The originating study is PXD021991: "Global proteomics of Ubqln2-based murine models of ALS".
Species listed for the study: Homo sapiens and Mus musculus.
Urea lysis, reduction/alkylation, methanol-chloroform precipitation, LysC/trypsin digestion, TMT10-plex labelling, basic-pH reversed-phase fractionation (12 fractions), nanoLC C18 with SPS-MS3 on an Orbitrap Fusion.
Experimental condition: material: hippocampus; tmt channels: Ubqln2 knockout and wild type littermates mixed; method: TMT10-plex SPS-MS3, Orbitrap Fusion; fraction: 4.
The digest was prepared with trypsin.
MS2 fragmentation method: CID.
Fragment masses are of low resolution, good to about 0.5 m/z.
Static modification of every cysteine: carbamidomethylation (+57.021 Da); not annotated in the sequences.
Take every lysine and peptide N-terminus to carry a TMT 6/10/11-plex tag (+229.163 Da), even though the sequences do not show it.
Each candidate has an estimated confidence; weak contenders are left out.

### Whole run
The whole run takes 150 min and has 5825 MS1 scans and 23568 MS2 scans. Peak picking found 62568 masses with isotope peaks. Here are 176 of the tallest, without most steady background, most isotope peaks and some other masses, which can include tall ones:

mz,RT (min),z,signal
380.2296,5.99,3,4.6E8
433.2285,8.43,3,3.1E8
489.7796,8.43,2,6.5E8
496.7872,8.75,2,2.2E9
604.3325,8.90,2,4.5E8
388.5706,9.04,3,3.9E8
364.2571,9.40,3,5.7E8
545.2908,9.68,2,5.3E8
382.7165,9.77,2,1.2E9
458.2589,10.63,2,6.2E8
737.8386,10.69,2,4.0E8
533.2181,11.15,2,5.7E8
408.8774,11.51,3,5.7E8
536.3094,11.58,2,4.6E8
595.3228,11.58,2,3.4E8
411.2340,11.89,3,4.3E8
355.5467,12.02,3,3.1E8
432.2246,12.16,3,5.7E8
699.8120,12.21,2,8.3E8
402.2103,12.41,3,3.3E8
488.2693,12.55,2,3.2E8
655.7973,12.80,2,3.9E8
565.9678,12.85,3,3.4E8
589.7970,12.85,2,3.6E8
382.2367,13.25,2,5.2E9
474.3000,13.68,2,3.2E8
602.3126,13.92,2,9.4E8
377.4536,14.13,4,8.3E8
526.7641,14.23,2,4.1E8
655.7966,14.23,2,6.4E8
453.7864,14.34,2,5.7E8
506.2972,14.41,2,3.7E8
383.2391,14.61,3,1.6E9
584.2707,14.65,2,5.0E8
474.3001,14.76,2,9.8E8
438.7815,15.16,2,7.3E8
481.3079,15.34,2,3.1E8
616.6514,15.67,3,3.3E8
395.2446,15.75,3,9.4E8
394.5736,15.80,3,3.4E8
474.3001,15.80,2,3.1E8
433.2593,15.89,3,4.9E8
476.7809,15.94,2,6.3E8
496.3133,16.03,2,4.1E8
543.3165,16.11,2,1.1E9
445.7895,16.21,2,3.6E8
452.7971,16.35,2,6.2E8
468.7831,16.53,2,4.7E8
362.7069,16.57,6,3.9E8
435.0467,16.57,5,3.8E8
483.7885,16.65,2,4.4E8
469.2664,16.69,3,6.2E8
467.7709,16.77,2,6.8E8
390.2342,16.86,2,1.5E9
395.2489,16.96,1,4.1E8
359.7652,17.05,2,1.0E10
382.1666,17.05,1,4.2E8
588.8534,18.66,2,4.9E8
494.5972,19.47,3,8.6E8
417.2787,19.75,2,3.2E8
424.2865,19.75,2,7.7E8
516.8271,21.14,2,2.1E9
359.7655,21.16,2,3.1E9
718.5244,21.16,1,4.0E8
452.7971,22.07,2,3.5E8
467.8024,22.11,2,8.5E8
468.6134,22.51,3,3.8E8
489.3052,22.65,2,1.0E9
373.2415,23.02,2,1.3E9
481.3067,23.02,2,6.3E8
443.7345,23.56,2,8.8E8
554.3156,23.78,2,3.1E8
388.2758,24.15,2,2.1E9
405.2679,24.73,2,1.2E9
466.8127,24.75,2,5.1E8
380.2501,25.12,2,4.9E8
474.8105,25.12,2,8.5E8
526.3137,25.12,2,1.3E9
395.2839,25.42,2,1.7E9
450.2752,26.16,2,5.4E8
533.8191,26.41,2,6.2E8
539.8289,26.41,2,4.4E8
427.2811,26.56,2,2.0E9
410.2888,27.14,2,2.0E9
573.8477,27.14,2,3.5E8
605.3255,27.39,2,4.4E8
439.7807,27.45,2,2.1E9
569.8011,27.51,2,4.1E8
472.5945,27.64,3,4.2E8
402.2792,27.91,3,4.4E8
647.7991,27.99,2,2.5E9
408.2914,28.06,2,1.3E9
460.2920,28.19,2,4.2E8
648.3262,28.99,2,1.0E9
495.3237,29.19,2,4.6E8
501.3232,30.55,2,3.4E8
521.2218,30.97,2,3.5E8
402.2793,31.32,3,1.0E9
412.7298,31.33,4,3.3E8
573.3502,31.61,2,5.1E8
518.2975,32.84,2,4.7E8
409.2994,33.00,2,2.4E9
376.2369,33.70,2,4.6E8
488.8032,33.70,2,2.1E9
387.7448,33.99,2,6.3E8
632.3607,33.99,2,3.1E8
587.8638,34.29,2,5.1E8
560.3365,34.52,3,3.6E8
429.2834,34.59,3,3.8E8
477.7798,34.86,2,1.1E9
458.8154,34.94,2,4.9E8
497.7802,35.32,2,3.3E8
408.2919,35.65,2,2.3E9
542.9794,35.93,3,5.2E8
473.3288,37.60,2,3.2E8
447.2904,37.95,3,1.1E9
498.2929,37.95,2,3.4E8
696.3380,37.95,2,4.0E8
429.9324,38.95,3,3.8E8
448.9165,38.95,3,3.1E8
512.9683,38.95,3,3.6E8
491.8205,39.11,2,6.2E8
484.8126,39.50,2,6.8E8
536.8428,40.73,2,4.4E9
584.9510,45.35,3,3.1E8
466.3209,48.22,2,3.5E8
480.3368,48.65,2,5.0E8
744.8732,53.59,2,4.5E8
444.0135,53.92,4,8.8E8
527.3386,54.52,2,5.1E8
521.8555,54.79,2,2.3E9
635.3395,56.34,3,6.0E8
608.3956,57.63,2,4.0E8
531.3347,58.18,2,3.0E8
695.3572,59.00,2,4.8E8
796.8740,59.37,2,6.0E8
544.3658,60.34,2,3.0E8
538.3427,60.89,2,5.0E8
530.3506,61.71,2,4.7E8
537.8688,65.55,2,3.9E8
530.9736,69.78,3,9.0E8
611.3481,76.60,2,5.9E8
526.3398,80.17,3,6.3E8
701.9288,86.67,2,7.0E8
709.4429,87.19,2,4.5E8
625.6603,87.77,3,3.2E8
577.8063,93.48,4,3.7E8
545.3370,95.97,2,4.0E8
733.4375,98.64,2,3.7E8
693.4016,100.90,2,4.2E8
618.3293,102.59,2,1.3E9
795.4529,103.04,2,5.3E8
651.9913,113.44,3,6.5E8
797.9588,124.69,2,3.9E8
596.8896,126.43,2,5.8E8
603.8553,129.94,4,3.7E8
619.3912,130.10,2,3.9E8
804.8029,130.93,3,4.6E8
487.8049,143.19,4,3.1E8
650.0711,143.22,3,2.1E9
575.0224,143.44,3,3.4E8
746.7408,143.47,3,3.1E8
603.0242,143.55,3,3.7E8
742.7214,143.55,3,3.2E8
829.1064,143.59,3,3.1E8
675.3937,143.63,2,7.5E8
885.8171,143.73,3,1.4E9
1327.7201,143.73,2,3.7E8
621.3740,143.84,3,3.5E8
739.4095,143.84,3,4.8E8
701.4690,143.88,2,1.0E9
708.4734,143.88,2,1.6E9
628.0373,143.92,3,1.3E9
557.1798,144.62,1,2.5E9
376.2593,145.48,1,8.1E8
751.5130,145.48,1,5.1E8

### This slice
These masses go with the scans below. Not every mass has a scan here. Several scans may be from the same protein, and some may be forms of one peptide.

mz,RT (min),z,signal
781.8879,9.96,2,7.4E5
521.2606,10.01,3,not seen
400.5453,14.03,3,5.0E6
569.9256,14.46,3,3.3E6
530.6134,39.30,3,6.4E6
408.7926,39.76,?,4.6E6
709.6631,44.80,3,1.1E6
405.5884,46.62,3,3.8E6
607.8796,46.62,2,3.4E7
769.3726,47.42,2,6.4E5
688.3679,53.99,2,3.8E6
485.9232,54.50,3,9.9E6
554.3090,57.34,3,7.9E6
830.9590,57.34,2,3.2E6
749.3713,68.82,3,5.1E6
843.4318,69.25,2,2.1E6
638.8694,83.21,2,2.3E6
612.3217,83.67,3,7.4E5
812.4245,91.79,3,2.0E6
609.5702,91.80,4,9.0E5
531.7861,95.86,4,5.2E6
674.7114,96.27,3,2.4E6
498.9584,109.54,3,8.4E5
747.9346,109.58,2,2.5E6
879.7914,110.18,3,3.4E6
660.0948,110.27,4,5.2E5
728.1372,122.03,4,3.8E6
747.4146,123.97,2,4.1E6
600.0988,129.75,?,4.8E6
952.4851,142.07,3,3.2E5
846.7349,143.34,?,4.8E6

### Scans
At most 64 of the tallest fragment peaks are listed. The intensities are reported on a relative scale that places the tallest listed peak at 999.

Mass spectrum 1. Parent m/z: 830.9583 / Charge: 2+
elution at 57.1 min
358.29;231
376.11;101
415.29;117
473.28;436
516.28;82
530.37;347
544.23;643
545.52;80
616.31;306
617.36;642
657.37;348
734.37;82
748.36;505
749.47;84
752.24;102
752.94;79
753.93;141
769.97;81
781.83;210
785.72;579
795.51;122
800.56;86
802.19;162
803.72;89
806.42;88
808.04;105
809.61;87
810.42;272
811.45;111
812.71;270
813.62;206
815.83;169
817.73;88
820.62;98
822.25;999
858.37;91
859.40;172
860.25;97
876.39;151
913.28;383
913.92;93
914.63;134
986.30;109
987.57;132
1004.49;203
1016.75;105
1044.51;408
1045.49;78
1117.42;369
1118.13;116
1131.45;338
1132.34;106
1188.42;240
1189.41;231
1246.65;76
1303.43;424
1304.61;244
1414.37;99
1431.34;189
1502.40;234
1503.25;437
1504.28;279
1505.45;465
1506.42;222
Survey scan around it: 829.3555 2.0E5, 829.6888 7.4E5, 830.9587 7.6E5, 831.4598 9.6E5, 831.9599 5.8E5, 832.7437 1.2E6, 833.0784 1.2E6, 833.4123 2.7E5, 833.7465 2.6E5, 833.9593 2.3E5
First choice: QGELQQMSGPK
Conf.: 0.99
Protein: Ephexin-1 (Ngef, Q8CHT1)
Peak labels:
- 376.11: y(1)
- 473.28: y(2)
- 530.37: y(3)
- 617.36: y(4)
- 748.36: y(5)
- 876.39: y(6)
- 1004.49: y(7)
- 1117.42: y(8)
- 1246.65: y(9)
- 1303.43: y(10)
- 415.29: b(2)
- 544.23: b(3)
- 657.37: b(4)
- 913.28: b(6)
- 1044.51: b(7)
- 1131.45: b(8)
- 1188.42: b(9)
- 858.37: y(6)-H2O
- 859.40: y(6)-NH3
- 516.28: a(3)
- 358.29: b(1) or y(1)-H2O
- 822.25: parent-H2O(2+)
- 749.47: y(5) iso1
- 860.25: y(6)-NH3 iso1
- 1045.49: b(7) iso1
- 1132.34: b(8) iso1
- 1304.61: y(10) iso1

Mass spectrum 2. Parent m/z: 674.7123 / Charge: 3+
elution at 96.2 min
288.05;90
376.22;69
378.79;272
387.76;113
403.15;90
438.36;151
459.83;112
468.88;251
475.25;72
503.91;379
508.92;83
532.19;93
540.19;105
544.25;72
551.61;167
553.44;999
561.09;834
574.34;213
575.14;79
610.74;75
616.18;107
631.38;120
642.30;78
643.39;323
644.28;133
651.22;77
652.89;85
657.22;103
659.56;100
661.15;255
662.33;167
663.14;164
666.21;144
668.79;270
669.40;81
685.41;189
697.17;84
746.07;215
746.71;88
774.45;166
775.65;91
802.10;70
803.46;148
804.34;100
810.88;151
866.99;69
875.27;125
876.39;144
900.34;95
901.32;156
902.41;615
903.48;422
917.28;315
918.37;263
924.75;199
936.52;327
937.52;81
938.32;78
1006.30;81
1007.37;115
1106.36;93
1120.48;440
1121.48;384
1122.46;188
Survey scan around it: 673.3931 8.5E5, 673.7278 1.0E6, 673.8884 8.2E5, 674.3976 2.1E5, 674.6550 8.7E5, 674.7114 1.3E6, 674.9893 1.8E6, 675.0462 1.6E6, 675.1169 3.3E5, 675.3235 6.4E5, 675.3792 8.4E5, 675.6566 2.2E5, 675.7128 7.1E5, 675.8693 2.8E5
First choice: GSTVSLQPSPVTVHIDR
Conf.: 0.99
Protein: Bridge-like lipid transfer protein family member 3B (Bltp3b, A2RSJ4)
Peak labels:
- 403.15: y(3)
- 540.19: y(4)
- 936.52: y(8)
- 468.88: y(8)(2+)
- 1120.48: y(10)
- 561.09: y(10)(2+)
- 475.25: b(3)
- 574.34: b(4)
- 661.15: b(5)
- 902.41: b(7)
- 642.30: b(11)(2+)
- 810.88: b(14)(2+)
- 866.99: b(15)(2+)
- 924.75: b(16)(2+)
- 643.39: b(5)-H2O
- 774.45: b(6) or y(14)(2+)
- 668.79: parent-H2O(3+)
- 644.28: b(5)-H2O iso1
- 903.48: b(7) iso1
- 937.52: y(8) iso1
- 1121.48: y(10) iso1

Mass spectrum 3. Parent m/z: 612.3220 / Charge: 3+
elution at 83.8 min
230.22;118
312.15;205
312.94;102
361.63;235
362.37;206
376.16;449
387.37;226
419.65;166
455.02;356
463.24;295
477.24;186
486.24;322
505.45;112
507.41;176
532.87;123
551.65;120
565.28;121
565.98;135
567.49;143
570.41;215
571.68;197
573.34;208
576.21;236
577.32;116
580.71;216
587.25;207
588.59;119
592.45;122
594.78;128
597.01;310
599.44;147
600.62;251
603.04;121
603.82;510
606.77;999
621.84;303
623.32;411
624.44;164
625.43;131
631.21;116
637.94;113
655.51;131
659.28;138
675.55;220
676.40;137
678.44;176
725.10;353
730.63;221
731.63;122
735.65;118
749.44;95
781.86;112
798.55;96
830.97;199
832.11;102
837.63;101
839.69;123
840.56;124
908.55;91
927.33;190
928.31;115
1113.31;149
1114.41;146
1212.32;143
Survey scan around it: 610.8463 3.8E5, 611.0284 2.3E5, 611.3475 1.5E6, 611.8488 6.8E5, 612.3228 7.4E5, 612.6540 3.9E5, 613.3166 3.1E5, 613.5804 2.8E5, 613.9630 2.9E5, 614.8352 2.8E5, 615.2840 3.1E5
First choice: FSSSSSDADVHVLVR
Conf.: 0.99
Protein: Bridge-like lipid transfer protein family member 3B (Bltp3b, A2RSJ4)
Peak labels:
- 486.24: y(4)
- 623.32: y(5)
- 312.15: y(5)(2+)
- 361.63: y(6)(2+)
- 419.65: y(7)(2+)
- 908.55: y(8)
- 455.02: y(8)(2+)
- 599.44: y(11)(2+)
- 927.33: b(7)
- 1113.31: b(9)
- 606.77: b(10)(2+)
- 675.55: b(11)(2+)
- 725.10: b(12)(2+)
- 781.86: b(13)(2+)
- 830.97: b(14)(2+)
- 624.44: y(5) iso1
- 928.31: b(7) iso1

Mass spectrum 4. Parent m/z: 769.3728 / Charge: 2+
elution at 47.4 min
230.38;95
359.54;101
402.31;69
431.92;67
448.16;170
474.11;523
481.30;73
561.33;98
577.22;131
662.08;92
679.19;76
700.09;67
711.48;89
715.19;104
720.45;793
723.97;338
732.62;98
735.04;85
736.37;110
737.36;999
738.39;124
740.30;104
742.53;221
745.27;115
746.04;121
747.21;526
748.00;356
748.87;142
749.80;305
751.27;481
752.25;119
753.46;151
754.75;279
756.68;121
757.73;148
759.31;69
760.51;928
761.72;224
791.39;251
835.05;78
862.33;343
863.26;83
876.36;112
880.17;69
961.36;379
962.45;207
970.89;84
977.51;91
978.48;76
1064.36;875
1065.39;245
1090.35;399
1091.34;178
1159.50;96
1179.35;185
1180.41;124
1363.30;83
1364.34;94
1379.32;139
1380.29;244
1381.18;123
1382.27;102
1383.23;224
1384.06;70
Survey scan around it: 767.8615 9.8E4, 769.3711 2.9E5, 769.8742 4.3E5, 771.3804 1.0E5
First choice: EDSTEAVECLR
Conf.: 0.99
Protein: Neuroligin-2 (Nlgn2, Q69ZK9)
Peak labels:
- 448.16: y(3)
- 577.22: y(4)
- 747.21: y(6)
- 876.36: y(7)
- 1064.36: y(9)
- 1179.35: y(10)
- 474.11: b(2)
- 662.08: b(4)
- 791.39: b(5)
- 862.33: b(6)
- 961.36: b(7)
- 1090.35: b(8)
- 760.51: parent-H2O(2+)
- 863.26: b(6) iso1
- 962.45: b(7) iso1
- 1065.39: y(9) iso1
- 1091.34: b(8) iso1
- 1180.41: y(10) iso1

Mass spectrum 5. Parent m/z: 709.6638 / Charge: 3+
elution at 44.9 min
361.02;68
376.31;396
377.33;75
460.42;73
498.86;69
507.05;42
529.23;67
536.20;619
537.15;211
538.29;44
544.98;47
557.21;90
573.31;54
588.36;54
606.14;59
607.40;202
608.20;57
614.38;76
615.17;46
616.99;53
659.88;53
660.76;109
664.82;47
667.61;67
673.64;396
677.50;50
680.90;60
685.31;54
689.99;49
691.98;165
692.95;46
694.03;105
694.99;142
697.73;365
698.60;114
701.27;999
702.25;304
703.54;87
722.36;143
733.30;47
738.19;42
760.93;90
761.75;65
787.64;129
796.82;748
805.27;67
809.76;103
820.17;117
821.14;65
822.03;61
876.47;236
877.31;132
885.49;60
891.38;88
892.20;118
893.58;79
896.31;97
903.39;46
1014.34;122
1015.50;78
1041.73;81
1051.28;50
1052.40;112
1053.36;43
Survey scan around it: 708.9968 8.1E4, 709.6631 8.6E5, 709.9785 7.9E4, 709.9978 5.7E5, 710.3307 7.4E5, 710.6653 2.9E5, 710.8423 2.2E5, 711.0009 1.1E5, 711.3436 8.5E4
First choice: DQDLPSEGCSSDACK
Conf.: 0.99
Protein: DDB1- and CUL4-associated factor 5 (Dcaf5, Q80T85)
Peak labels:
- 376.31: y(1)
- 722.36: y(4)
- 896.31: y(6)
- 557.21: y(8)(2+)
- 892.20: y(14)(2+)
- 588.36: b(3)
- 701.27: b(4)
- 885.49: b(6)
- 1014.34: b(7)
- 659.88: b(10)(2+)
- 703.54: b(11)(2+)
- 760.93: b(12)(2+)
- 796.82: b(13)(2+)
- 876.47: b(14)(2+)
- 536.20: y(2) or b(8)(2+)
- 607.40: y(3) or b(9)-H2O(2+)
- 377.33: y(1) iso1
- 702.25: b(4) iso1
- 1015.50: b(7) iso1

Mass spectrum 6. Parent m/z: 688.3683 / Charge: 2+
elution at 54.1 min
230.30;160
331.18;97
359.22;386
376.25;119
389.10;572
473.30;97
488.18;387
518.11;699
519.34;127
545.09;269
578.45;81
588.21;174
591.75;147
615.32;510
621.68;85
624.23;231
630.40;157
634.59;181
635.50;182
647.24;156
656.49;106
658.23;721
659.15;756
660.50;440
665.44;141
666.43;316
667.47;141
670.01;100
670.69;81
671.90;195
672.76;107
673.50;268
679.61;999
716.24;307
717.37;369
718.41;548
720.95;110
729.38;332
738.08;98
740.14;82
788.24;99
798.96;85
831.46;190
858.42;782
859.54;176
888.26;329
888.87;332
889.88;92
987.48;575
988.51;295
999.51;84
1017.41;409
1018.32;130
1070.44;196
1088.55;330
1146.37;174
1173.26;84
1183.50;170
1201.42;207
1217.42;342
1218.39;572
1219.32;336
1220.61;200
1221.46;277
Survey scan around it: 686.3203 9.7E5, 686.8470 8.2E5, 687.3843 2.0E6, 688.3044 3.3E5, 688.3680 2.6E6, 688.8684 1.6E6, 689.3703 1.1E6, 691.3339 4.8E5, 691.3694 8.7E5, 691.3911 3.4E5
First choice: EEGLAEETLR
Conf.: 0.99
Protein: WASH complex subunit 4 (Washc4, Q3UMB9)
Peak labels:
- 389.10: y(3)
- 518.11: y(4)
- 647.24: y(5)
- 718.41: y(6)
- 831.46: y(7)
- 888.26: y(8)
- 1017.41: y(9)
- 359.22: b(1)
- 488.18: b(2)
- 545.09: b(3)
- 658.23: b(4)
- 729.38: b(5)
- 858.42: b(6)
- 987.48: b(7)
- 1088.55: b(8)
- 1201.42: b(9)
- 999.51: y(9)-H2O
- 1070.44: b(8)-H2O
- 1183.50: b(9)-H2O
- 331.18: a(1)
- 630.40: a(4) or y(5)-NH3
- 679.61: parent-H2O(2+)
- 859.54: b(6) iso1
- 988.51: b(7) iso1
- 1018.32: y(9) iso1

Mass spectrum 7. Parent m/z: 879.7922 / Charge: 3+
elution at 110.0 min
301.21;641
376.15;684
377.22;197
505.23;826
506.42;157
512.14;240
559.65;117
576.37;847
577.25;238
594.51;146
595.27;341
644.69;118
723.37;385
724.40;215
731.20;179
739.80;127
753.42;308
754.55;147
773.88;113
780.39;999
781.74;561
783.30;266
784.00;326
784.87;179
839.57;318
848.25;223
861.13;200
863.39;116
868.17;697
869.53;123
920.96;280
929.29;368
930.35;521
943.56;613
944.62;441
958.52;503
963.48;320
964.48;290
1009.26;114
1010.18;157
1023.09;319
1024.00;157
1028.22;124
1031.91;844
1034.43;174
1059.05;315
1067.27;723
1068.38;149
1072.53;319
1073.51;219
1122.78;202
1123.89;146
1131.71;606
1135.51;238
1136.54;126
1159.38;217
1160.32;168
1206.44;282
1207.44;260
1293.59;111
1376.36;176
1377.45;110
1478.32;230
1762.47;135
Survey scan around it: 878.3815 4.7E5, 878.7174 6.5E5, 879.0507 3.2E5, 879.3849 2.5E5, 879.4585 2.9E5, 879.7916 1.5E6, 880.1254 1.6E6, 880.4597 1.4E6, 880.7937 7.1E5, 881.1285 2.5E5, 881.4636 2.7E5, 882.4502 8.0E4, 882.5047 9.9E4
First choice: APNGPSPIATASGQSEYGFAEK
Conf.: 0.99
Protein: Bridge-like lipid transfer protein family member 3B (Bltp3b, A2RSJ4)
Peak labels:
- 376.15: y(1)
- 505.23: y(2)
- 576.37: y(3)
- 723.37: y(4)
- 780.39: y(5)
- 943.56: y(6)
- 1072.53: y(7)
- 301.21: b(1)
- 512.14: b(3)
- 753.42: b(6)
- 963.48: b(8)
- 1034.43: b(9)
- 1135.51: b(10)
- 1293.59: b(12)
- 739.80: b(14)(2+)
- 783.30: b(15)(2+)
- 848.25: b(16)(2+)
- 929.29: b(17)(2+)
- 1031.91: b(19)(2+)
- 1067.27: b(20)(2+)
- 1131.71: b(21)(2+)
- 1122.78: b(21)-H2O(2+)
- 377.22: y(1) iso1
- 506.42: y(2) iso1
- 577.25: y(3) iso1
- 724.40: y(4) iso1
- 754.55: b(6) iso1
- 944.62: y(6) iso1
- 1073.51: y(7) iso1
- 1136.54: b(10) iso1

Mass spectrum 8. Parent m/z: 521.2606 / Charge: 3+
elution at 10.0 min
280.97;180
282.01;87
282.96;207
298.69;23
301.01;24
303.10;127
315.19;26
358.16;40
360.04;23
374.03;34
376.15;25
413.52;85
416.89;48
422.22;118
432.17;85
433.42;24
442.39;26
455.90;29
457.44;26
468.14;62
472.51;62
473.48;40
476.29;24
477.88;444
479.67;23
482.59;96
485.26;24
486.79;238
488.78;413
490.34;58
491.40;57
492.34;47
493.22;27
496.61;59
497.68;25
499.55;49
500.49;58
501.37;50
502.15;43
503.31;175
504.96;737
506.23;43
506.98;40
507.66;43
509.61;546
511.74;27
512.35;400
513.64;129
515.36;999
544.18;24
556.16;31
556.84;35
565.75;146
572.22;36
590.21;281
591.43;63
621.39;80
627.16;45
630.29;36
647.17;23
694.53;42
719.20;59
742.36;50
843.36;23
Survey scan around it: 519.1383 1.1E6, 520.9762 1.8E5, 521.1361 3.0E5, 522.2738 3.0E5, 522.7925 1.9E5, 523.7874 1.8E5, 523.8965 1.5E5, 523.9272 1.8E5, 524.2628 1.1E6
First choice: QPTADTEASEQR
Conf.: 0.99
Protein: Nucleoporin NUP188 (Nup188, Q6ZQH8)
Peak labels:
- 303.10: y(2)
- 432.17: y(3)
- 590.21: y(5)
- 719.20: y(6)
- 358.16: b(1)
- 627.16: b(4)
- 742.36: b(5)
- 843.36: b(6)
- 422.22: b(6)(2+)
- 486.79: b(7)(2+)
- 565.75: b(9)(2+)
- 477.88: b(7)-H2O(2+)
- 621.39: b(10)-H2O(2+)
- 515.36: parent-H2O(3+)

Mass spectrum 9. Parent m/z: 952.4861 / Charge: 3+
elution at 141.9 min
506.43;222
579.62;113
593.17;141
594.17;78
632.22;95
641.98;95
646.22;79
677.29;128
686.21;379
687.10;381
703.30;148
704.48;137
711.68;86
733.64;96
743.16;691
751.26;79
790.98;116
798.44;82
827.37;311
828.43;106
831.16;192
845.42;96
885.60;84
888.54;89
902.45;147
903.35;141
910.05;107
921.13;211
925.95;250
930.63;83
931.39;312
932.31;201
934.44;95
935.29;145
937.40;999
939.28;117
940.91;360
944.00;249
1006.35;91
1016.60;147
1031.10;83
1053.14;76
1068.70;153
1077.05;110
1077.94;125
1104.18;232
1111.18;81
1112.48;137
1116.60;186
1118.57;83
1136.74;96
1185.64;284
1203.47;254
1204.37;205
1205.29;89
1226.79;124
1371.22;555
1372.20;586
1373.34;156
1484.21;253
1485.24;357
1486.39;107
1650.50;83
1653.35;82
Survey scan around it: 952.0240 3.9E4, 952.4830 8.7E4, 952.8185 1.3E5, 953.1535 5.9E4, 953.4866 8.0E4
First choice: YIPGANLGTSPALPGDEAAGAADLDNR
Conf.: 0.90
Protein: Insulin receptor substrate 1 (Irs1, P35569)
Peak labels:
- 632.22: y(5)
- 703.30: y(6)
- 831.16: y(8)
- 902.45: y(9)
- 686.21: y(14)(2+)
- 921.13: y(19)(2+)
- 1006.35: y(21)(2+)
- 506.43: b(2)
- 845.42: b(6)
- 1116.60: b(9)
- 1203.47: b(10)
- 1077.05: b(21)(2+)
- 1112.48: b(22)(2+)
- 1226.79: b(24)(2+)
- 1185.64: b(10)-H2O
- 743.16: b(13)(2+) or y(15)(2+)
- 827.37: y(17)(2+) or b(6)-H2O
- 1204.37: b(10) iso1

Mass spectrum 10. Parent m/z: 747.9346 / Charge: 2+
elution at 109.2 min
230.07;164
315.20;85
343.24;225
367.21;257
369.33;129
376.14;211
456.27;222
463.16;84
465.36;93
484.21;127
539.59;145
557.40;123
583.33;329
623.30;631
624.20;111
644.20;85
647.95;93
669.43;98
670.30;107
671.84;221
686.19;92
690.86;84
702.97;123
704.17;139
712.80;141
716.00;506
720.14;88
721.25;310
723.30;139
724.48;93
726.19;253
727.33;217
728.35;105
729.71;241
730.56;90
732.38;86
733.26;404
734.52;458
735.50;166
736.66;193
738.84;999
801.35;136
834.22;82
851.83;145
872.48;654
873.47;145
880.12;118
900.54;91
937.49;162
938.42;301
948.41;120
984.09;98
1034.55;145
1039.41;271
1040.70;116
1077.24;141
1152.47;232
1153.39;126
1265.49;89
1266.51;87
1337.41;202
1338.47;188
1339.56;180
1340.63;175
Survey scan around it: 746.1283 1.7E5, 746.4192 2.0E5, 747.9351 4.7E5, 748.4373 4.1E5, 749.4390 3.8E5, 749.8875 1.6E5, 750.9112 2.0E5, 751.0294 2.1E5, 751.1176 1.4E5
First choice: LLTSLDCSK
Conf.: 0.99
Protein: BTB/POZ domain-containing protein KCTD4 (Kctd4, Q9D7X1)
Peak labels:
- 376.14: y(1)
- 463.16: y(2)
- 623.30: y(3)
- 938.42: y(6)
- 1039.41: y(7)
- 1152.47: y(8)
- 343.24: b(1)
- 456.27: b(2)
- 557.40: b(3)
- 872.48: b(6)
- 721.25: y(4)-NH3
- 315.20: a(1)
- 738.84: parent-H2O(2+)
- 624.20: y(3) iso1
- 873.47: b(6) iso1
- 1153.39: y(8) iso1

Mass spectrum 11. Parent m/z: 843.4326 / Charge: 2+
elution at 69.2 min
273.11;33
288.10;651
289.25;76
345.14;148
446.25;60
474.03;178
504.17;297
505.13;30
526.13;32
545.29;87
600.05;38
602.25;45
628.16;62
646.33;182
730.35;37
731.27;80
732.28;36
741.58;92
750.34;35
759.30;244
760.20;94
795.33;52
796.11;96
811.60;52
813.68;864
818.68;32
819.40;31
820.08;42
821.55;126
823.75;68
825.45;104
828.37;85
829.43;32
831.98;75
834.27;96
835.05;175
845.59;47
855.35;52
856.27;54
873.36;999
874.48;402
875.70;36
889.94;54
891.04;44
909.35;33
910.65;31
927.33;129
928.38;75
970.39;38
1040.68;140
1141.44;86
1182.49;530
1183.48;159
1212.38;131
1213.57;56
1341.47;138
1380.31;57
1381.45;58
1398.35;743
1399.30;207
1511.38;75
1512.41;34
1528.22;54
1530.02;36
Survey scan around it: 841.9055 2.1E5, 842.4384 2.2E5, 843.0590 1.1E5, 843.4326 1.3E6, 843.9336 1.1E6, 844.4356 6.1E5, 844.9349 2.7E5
First choice: DEATLNPPDTDIR
Conf.: 0.99
Protein: Neuroligin-2 (Nlgn2, Q69ZK9)
Peak labels:
- 288.10: y(2)
- 504.17: y(4)
- 813.68: y(7)
- 927.33: y(8)
- 1040.68: y(9)
- 1141.44: y(10)
- 1212.38: y(11)
- 1341.47: y(12)
- 345.14: b(1)
- 474.03: b(2)
- 545.29: b(3)
- 646.33: b(4)
- 759.30: b(5)
- 873.36: b(6)
- 970.39: b(7)
- 1182.49: b(9)
- 1398.35: b(11)
- 602.25: y(5)-NH3
- 795.33: y(7)-H2O
- 909.35: y(8)-H2O
- 628.16: b(4)-H2O
- 855.35: b(6)-H2O
- 856.27: b(6)-NH3
- 1381.45: b(11)-NH3
- 446.25: a(2)
- 731.27: a(5)
- 834.27: parent-H2O(2+)
- 505.13: y(4) iso1
- 760.20: b(5) iso1
- 874.48: b(6) iso1
- 928.38: y(8) iso1
- 1183.48: b(9) iso1
- 1213.57: y(11) iso1
- 1399.30: b(11) iso1

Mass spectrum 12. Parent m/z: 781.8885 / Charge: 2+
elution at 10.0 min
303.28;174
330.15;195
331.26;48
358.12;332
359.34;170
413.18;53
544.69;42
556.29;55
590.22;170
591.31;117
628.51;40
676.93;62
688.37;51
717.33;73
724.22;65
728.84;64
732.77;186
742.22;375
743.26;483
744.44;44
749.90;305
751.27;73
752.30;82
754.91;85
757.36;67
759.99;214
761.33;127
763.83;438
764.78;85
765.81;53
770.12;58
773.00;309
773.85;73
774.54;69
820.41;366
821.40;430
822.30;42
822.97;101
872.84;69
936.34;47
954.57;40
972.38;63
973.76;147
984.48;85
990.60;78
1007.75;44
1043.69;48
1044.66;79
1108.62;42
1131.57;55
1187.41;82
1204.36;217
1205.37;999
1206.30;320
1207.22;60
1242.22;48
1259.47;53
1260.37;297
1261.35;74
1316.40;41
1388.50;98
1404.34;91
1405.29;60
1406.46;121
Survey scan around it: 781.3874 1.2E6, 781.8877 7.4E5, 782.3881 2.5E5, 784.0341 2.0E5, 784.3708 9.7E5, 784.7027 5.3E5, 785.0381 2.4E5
First choice: QPTADTEASEQR picked at isotope +1
Conf.: 0.98
Protein: Nucleoporin NUP188 (Nup188, Q6ZQH8)
Peak labels:
- 303.28: y(2)
- 590.22: y(5)
- 820.41: y(7)
- 1204.36: y(11)
- 358.12: b(1)
- 556.29: b(3)
- 742.22: b(5)
- 972.38: b(7)
- 1259.47: b(10)
- 1187.41: y(11)-NH3
- 724.22: b(5)-H2O
- 954.57: b(7)-H2O
- 330.15: a(1)

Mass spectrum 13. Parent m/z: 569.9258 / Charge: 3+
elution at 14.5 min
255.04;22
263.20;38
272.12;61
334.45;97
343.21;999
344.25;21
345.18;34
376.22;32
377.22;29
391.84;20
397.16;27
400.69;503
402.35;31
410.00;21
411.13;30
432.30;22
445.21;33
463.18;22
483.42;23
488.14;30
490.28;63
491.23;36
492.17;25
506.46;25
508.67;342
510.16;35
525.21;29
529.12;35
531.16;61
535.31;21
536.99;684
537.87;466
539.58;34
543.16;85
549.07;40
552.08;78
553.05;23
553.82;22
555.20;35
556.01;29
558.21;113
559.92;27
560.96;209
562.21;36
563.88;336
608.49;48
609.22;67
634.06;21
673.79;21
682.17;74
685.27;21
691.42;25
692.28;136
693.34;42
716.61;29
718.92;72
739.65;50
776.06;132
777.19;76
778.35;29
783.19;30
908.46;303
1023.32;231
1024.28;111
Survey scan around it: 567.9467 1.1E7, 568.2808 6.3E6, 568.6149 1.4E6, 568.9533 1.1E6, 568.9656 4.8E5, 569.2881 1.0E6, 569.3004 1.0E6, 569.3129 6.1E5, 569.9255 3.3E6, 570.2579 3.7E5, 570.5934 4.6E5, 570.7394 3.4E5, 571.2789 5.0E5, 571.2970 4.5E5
First choice: DSMETDDCPRPR
Conf.: 0.99
Protein: Nucleoporin NUP188 (Nup188, Q6ZQH8)
Peak labels:
- 272.12: y(2)
- 525.21: y(4)
- 685.27: y(5)
- 343.21: y(5)(2+)
- 400.69: y(6)(2+)
- 508.67: y(8)(2+)
- 345.18: b(1)
- 432.30: b(2)
- 692.28: b(4)
- 908.46: b(6)
- 1023.32: b(7)
- 718.92: b(10)(2+)
- 535.31: a(3)
- 563.88: parent-H2O(3+)
- 693.34: b(4) iso1
- 1024.28: b(7) iso1

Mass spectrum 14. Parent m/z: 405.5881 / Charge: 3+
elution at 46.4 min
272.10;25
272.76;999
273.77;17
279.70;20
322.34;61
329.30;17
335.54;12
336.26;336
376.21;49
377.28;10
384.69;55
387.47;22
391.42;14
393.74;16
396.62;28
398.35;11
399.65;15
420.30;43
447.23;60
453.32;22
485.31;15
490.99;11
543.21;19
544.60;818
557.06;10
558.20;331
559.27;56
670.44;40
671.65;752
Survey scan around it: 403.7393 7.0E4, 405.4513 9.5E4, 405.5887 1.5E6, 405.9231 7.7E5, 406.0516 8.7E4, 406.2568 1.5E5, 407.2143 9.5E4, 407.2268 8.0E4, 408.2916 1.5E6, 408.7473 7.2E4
First choice: AQELPAK
Conf.: 0.95
Protein: Synaptotagmin-7 (Syt7, A0A498WGM0)
Peak labels:
- 376.21: y(1)
- 447.23: y(2)
- 544.60: y(3)
- 272.76: y(3)(2+)
- 558.20: b(3)
- 336.26: b(4)(2+)
- 420.30: b(6)(2+)
- 377.28: y(1) iso1
- 559.27: b(3) iso1

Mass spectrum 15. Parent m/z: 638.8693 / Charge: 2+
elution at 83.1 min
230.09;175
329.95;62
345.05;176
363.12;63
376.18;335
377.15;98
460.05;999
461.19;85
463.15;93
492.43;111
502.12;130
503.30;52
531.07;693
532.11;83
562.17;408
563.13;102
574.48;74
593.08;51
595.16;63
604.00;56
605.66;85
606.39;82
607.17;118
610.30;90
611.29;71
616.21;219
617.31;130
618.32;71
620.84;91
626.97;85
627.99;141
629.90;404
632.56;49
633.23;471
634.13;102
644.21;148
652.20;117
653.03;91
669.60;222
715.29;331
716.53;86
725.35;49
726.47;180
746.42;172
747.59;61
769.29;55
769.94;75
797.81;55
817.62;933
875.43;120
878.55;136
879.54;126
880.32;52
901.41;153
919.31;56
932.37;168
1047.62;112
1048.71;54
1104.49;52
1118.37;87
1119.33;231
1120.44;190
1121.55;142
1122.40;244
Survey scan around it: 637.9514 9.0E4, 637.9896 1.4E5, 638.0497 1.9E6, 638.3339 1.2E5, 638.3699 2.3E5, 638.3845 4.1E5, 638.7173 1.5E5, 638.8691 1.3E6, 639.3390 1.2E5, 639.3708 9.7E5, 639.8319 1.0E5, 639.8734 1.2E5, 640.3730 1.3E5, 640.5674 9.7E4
First choice: DDAIAWK
Conf.: 0.85
Other candidates: DDALAWK 0.15
These differ only by I and L, which have the same mass.
Protein: Pleckstrin homology domain-containing family B member 1 (Plekhb1, Q9QYE9)
Peak labels, assuming the first:
- 376.18: y(1)
- 562.17: y(2)
- 633.23: y(3)
- 746.42: y(4)
- 817.62: y(5)
- 932.37: y(6)
- 345.05: b(1)
- 460.05: b(2)
- 531.07: b(3)
- 644.21: b(4)
- 715.29: b(5)
- 901.41: b(6)
- 616.21: y(3)-NH3 or a(4)
- 629.90: parent-H2O(2+)
- 377.15: y(1) iso1
- 461.19: b(2) iso1
- 532.11: b(3) iso1
- 563.13: y(2) iso1
- 634.13: y(3) iso1
- 747.59: y(4) iso1

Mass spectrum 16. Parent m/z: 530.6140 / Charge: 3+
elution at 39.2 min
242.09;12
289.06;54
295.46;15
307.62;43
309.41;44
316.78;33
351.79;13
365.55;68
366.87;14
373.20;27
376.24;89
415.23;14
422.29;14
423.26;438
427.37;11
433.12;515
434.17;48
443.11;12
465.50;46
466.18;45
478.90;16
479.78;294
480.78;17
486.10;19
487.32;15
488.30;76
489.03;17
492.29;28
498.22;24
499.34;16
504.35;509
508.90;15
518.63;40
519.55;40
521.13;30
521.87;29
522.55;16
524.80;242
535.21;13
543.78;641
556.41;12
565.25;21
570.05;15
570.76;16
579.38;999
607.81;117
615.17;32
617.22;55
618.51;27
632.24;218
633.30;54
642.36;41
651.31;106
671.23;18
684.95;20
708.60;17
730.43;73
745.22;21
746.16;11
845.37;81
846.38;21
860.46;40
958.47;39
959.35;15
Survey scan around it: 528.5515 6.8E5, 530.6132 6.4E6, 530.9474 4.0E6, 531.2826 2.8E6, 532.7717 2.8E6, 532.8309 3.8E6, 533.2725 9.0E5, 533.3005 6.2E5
First choice: HSYIDLQAGSGGR
Conf.: 0.99
Protein: Protein FAM171A2 (Fam171a2, A2A699)
Peak labels:
- 289.06: y(3)
- 376.24: y(4)
- 433.12: y(5)
- 504.35: y(6)
- 632.24: y(7)
- 316.78: y(7)(2+)
- 745.22: y(8)
- 373.20: y(8)(2+)
- 860.46: y(9)
- 617.22: b(3)
- 730.43: b(4)
- 845.37: b(5)
- 423.26: b(5)(2+)
- 958.47: b(6)
- 479.78: b(6)(2+)
- 543.78: b(7)(2+)
- 579.38: b(8)(2+)
- 607.81: b(9)(2+)
- 651.31: b(10)(2+)
- 307.62: y(7)-H2O(2+)
- 524.80: parent-H2O(3+)
- 434.17: y(5) iso1
- 633.30: y(7) iso1
- 746.16: y(8) iso1
- 846.38: b(5) iso1
- 959.35: b(6) iso1

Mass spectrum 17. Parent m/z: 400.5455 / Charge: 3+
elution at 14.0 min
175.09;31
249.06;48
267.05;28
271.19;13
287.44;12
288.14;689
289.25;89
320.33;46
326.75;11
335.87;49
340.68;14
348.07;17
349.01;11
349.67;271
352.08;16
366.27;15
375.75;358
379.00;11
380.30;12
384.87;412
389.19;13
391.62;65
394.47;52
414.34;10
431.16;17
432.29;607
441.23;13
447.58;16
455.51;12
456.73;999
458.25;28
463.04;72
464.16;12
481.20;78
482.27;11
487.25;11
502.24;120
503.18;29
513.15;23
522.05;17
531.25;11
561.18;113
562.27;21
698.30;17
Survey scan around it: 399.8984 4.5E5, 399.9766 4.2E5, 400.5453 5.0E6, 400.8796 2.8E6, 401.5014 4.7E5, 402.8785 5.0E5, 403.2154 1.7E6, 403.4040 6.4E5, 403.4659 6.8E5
First choice: SDEHVDIR
Conf.: 0.95
Protein: Bridge-like lipid transfer protein family member 3B (Bltp3b, A2RSJ4)
Peak labels:
- 175.09: y(1)
- 288.14: y(2)
- 502.24: y(4)
- 320.33: y(5)(2+)
- 384.87: y(6)(2+)
- 432.29: b(2)
- 561.18: b(3)
- 349.67: b(4)(2+)
- 456.73: b(6)(2+)
- 513.15: b(7)(2+)
- 375.75: y(6)-H2O(2+)
- 394.47: parent-H2O(3+)
- 503.18: y(4) iso1
- 562.27: b(3) iso1

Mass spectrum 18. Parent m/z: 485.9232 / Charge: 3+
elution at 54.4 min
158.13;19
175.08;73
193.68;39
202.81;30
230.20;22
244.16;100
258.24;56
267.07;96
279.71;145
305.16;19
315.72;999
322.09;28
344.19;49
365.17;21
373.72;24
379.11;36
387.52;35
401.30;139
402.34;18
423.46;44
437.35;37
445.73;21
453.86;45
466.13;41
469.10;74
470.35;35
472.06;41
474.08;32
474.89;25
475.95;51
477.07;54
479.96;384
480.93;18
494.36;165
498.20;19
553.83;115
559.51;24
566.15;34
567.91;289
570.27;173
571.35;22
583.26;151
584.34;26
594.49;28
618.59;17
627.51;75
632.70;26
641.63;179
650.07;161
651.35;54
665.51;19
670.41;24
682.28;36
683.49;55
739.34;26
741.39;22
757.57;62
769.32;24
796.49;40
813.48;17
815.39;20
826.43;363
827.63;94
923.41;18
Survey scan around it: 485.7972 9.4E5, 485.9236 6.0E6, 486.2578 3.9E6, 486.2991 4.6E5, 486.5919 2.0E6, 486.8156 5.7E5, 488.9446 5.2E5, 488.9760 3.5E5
First choice: REDGSVNFFR
Conf.: 0.99
Protein: Fibrinogen C domain-containing protein 1 (Fibcd1, A2AV25)
Peak labels:
- 175.08: y(1)
- 322.09: y(2)
- 469.10: y(3)
- 583.26: y(4)
- 682.28: y(5)
- 769.32: y(6)
- 826.43: y(7)
- 315.72: b(3)(2+)
- 437.35: b(6)(2+)
- 494.36: b(7)(2+)
- 567.91: b(8)(2+)
- 641.63: b(9)(2+)
- 479.96: parent-H2O(3+)
- 584.34: y(4) iso1
- 827.63: y(7) iso1

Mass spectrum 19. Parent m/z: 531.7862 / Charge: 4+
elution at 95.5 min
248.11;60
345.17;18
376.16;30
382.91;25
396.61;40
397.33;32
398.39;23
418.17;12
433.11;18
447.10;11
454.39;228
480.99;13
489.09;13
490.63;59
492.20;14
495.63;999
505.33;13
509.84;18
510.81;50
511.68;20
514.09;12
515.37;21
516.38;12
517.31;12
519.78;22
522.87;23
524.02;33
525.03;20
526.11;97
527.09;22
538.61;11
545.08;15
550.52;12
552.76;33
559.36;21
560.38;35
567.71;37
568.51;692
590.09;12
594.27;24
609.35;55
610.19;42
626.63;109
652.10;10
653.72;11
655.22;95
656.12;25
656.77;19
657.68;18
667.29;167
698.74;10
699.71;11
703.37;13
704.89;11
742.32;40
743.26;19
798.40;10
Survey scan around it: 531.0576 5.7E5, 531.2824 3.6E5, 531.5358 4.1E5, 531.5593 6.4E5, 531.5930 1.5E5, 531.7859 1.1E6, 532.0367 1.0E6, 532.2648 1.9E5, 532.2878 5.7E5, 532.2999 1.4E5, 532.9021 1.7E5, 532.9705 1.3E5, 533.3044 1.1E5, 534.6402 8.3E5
First choice: no confident match

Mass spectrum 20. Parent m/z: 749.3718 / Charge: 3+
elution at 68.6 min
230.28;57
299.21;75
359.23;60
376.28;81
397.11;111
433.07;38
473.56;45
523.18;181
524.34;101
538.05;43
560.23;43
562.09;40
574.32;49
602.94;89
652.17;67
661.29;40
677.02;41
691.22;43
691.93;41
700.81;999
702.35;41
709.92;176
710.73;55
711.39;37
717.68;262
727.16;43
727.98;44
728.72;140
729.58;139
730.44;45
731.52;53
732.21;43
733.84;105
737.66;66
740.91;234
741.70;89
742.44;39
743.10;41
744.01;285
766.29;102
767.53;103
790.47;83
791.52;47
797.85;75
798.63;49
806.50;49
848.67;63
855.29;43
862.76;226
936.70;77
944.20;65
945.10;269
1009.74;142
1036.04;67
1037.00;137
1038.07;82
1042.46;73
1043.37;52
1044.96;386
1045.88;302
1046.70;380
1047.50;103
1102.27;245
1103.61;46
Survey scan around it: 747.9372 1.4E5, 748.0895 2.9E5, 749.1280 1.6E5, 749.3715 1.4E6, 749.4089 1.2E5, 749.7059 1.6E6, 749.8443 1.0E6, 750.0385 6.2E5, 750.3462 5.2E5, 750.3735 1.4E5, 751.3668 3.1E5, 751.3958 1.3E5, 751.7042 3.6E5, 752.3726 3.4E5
First choice: ESQSEREEFENEFK
Conf.: 0.99
Protein: Serine/threonine-protein kinase MRCK alpha (Cdc42bpa, Q3UU96)
Peak labels:
- 376.28: y(1)
- 523.18: y(2)
- 652.17: y(3)
- 766.29: y(4)
- 1042.46: y(6)
- 728.72: y(9)(2+)
- 574.32: b(3)
- 661.29: b(4)
- 790.47: b(5)
- 602.94: b(8)(2+)
- 740.91: b(10)(2+)
- 797.85: b(11)(2+)
- 862.76: b(12)(2+)
- 791.52: b(5) iso1
- 1043.37: y(6) iso1

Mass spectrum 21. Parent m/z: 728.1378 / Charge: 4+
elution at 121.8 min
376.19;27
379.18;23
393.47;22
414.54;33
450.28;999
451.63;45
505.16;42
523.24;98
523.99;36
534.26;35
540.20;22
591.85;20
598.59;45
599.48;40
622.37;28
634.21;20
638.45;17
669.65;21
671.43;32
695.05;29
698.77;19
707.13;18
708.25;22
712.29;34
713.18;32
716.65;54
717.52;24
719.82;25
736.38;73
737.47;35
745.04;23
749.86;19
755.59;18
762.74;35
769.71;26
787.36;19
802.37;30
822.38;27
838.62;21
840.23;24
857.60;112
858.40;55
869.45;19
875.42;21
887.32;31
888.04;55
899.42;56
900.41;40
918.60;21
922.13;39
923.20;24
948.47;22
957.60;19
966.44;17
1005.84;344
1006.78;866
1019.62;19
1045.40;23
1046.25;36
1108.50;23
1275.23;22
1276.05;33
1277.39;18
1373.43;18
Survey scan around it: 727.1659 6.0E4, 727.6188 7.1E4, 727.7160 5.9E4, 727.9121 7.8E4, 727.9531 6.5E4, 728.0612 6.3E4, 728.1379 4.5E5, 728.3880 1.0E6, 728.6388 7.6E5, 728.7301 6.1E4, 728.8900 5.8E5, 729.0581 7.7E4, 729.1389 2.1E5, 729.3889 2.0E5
First choice: RGGGVGADPAEALRPACPPDYTLALR
Conf.: 0.90
Protein: Neuroligin-2 (Nlgn2, Q69ZK9)
Peak labels:
- 736.38: y(6)
- 948.47: y(8)
- 523.24: y(9)(2+)
- 857.60: y(15)(2+)
- 922.13: y(16)(2+)
- 1005.84: y(18)(2+)
- 899.42: b(8)
- 450.28: b(8)(2+)
- 737.47: y(6) iso1
- 900.41: b(8) iso1

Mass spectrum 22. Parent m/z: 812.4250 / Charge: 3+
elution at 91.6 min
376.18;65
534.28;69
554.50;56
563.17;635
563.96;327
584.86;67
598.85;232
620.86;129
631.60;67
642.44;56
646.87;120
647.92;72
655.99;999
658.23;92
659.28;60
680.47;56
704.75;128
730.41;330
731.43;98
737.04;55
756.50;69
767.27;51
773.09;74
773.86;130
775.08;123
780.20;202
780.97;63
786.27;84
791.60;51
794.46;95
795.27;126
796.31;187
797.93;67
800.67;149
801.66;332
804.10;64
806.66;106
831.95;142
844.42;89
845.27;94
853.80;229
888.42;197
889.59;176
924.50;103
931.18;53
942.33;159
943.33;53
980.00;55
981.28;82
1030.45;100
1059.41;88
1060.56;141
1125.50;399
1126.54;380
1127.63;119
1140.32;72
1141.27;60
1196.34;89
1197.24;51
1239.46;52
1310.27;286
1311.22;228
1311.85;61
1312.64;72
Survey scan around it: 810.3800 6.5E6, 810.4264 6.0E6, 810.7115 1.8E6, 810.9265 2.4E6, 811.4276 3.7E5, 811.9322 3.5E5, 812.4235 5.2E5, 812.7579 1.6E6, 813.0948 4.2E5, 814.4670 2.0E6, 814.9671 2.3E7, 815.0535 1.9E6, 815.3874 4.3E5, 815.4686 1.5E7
First choice: LSLDDDGNHNPPSNPVTGK
Conf.: 0.99
Protein: Bridge-like lipid transfer protein family member 3B (Bltp3b, A2RSJ4)
Peak labels:
- 376.18: y(1)
- 534.28: y(3)
- 730.41: y(5)
- 844.42: y(6)
- 1125.50: y(9)
- 563.17: y(9)(2+)
- 1239.46: y(10)
- 831.95: y(14)(2+)
- 658.23: b(4)
- 888.42: b(6)
- 1059.41: b(8)
- 1196.34: b(9)
- 598.85: b(9)(2+)
- 655.99: b(10)(2+)
- 704.75: b(11)(2+)
- 796.31: b(13)(2+)
- 853.80: b(14)(2+)
- 1030.45: b(18)(2+)
- 737.04: y(12)-H2O(2+)
- 646.87: b(10)-H2O(2+)
- 806.66: parent-H2O(3+)
- 731.43: y(5) iso1
- 1197.24: b(9) iso1

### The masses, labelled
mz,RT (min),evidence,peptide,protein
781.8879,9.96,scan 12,QPTADTEASEQR picked at isotope +1,Nup188
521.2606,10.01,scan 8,QPTADTEASEQR,Nup188
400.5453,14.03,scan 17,SDEHVDIR,Bltp3b
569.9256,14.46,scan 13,DSMETDDCPRPR,Nup188
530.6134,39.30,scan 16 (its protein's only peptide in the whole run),HSYIDLQAGSGGR,Fam171a2 (rests on one peptide)
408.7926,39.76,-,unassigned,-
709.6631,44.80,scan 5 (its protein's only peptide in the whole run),DQDLPSEGCSSDACK,Dcaf5 (rests on one peptide)
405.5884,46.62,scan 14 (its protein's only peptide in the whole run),AQELPAK,Syt7 (rests on one peptide)
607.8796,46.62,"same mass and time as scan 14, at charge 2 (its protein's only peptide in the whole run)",AQELPAK,Syt7 (rests on one peptide)
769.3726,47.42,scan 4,EDSTEAVECLR,Nlgn2
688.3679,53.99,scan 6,EEGLAEETLR,Washc4
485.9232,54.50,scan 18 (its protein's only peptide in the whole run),REDGSVNFFR,Fibcd1 (rests on one peptide)
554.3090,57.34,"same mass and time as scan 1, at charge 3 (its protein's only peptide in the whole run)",QGELQQMSGPK,Ngef (rests on one peptide)
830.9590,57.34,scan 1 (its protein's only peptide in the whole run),QGELQQMSGPK,Ngef (rests on one peptide)
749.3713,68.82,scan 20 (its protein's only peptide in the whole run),ESQSEREEFENEFK,Cdc42bpa (rests on one peptide)
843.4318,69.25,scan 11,DEATLNPPDTDIR,Nlgn2
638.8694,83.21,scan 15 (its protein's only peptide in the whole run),DDAIAWK,Plekhb1 (rests on one peptide)
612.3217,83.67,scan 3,FSSSSSDADVHVLVR,Bltp3b
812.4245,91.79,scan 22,LSLDDDGNHNPPSNPVTGK,Bltp3b
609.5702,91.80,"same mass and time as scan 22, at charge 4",LSLDDDGNHNPPSNPVTGK,Bltp3b
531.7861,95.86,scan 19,unassigned,-
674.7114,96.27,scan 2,GSTVSLQPSPVTVHIDR,Bltp3b
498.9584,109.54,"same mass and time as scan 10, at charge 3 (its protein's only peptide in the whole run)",LLTSLDCSK,Kctd4 (rests on one peptide)
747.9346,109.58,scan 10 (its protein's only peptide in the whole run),LLTSLDCSK,Kctd4 (rests on one peptide)
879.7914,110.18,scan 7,APNGPSPIATASGQSEYGFAEK,Bltp3b
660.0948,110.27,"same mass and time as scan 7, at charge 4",APNGPSPIATASGQSEYGFAEK,Bltp3b
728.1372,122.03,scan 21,RGGGVGADPAEALRPACPPDYTLALR,Nlgn2
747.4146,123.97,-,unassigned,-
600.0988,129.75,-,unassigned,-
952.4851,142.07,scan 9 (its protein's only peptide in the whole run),YIPGANLGTSPALPGDEAAGAADLDNR,Irs1 (rests on one peptide)
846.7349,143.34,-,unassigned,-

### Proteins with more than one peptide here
- Scans 2, 3, 7, 17 and 22: 5 peptides of Bridge-like lipid transfer protein family member 3B (Bltp3b, A2RSJ4). These scans cover residues 99-120, 567-574, 795-809, 1019-1037 and 1328-1344 of its 1457 residues.
- Scans 4, 11 and 21: 3 peptides of Neuroligin-2 (Nlgn2, Q69ZK9). These scans cover residues 160-172, 320-330 and 750-775 of its 836 residues.
- Scans 8, 12 and 13: 2 peptides of Nucleoporin NUP188 (Nup188, Q6ZQH8). These scans cover residues 1263-1274 and 1544-1555 of its 1759 residues.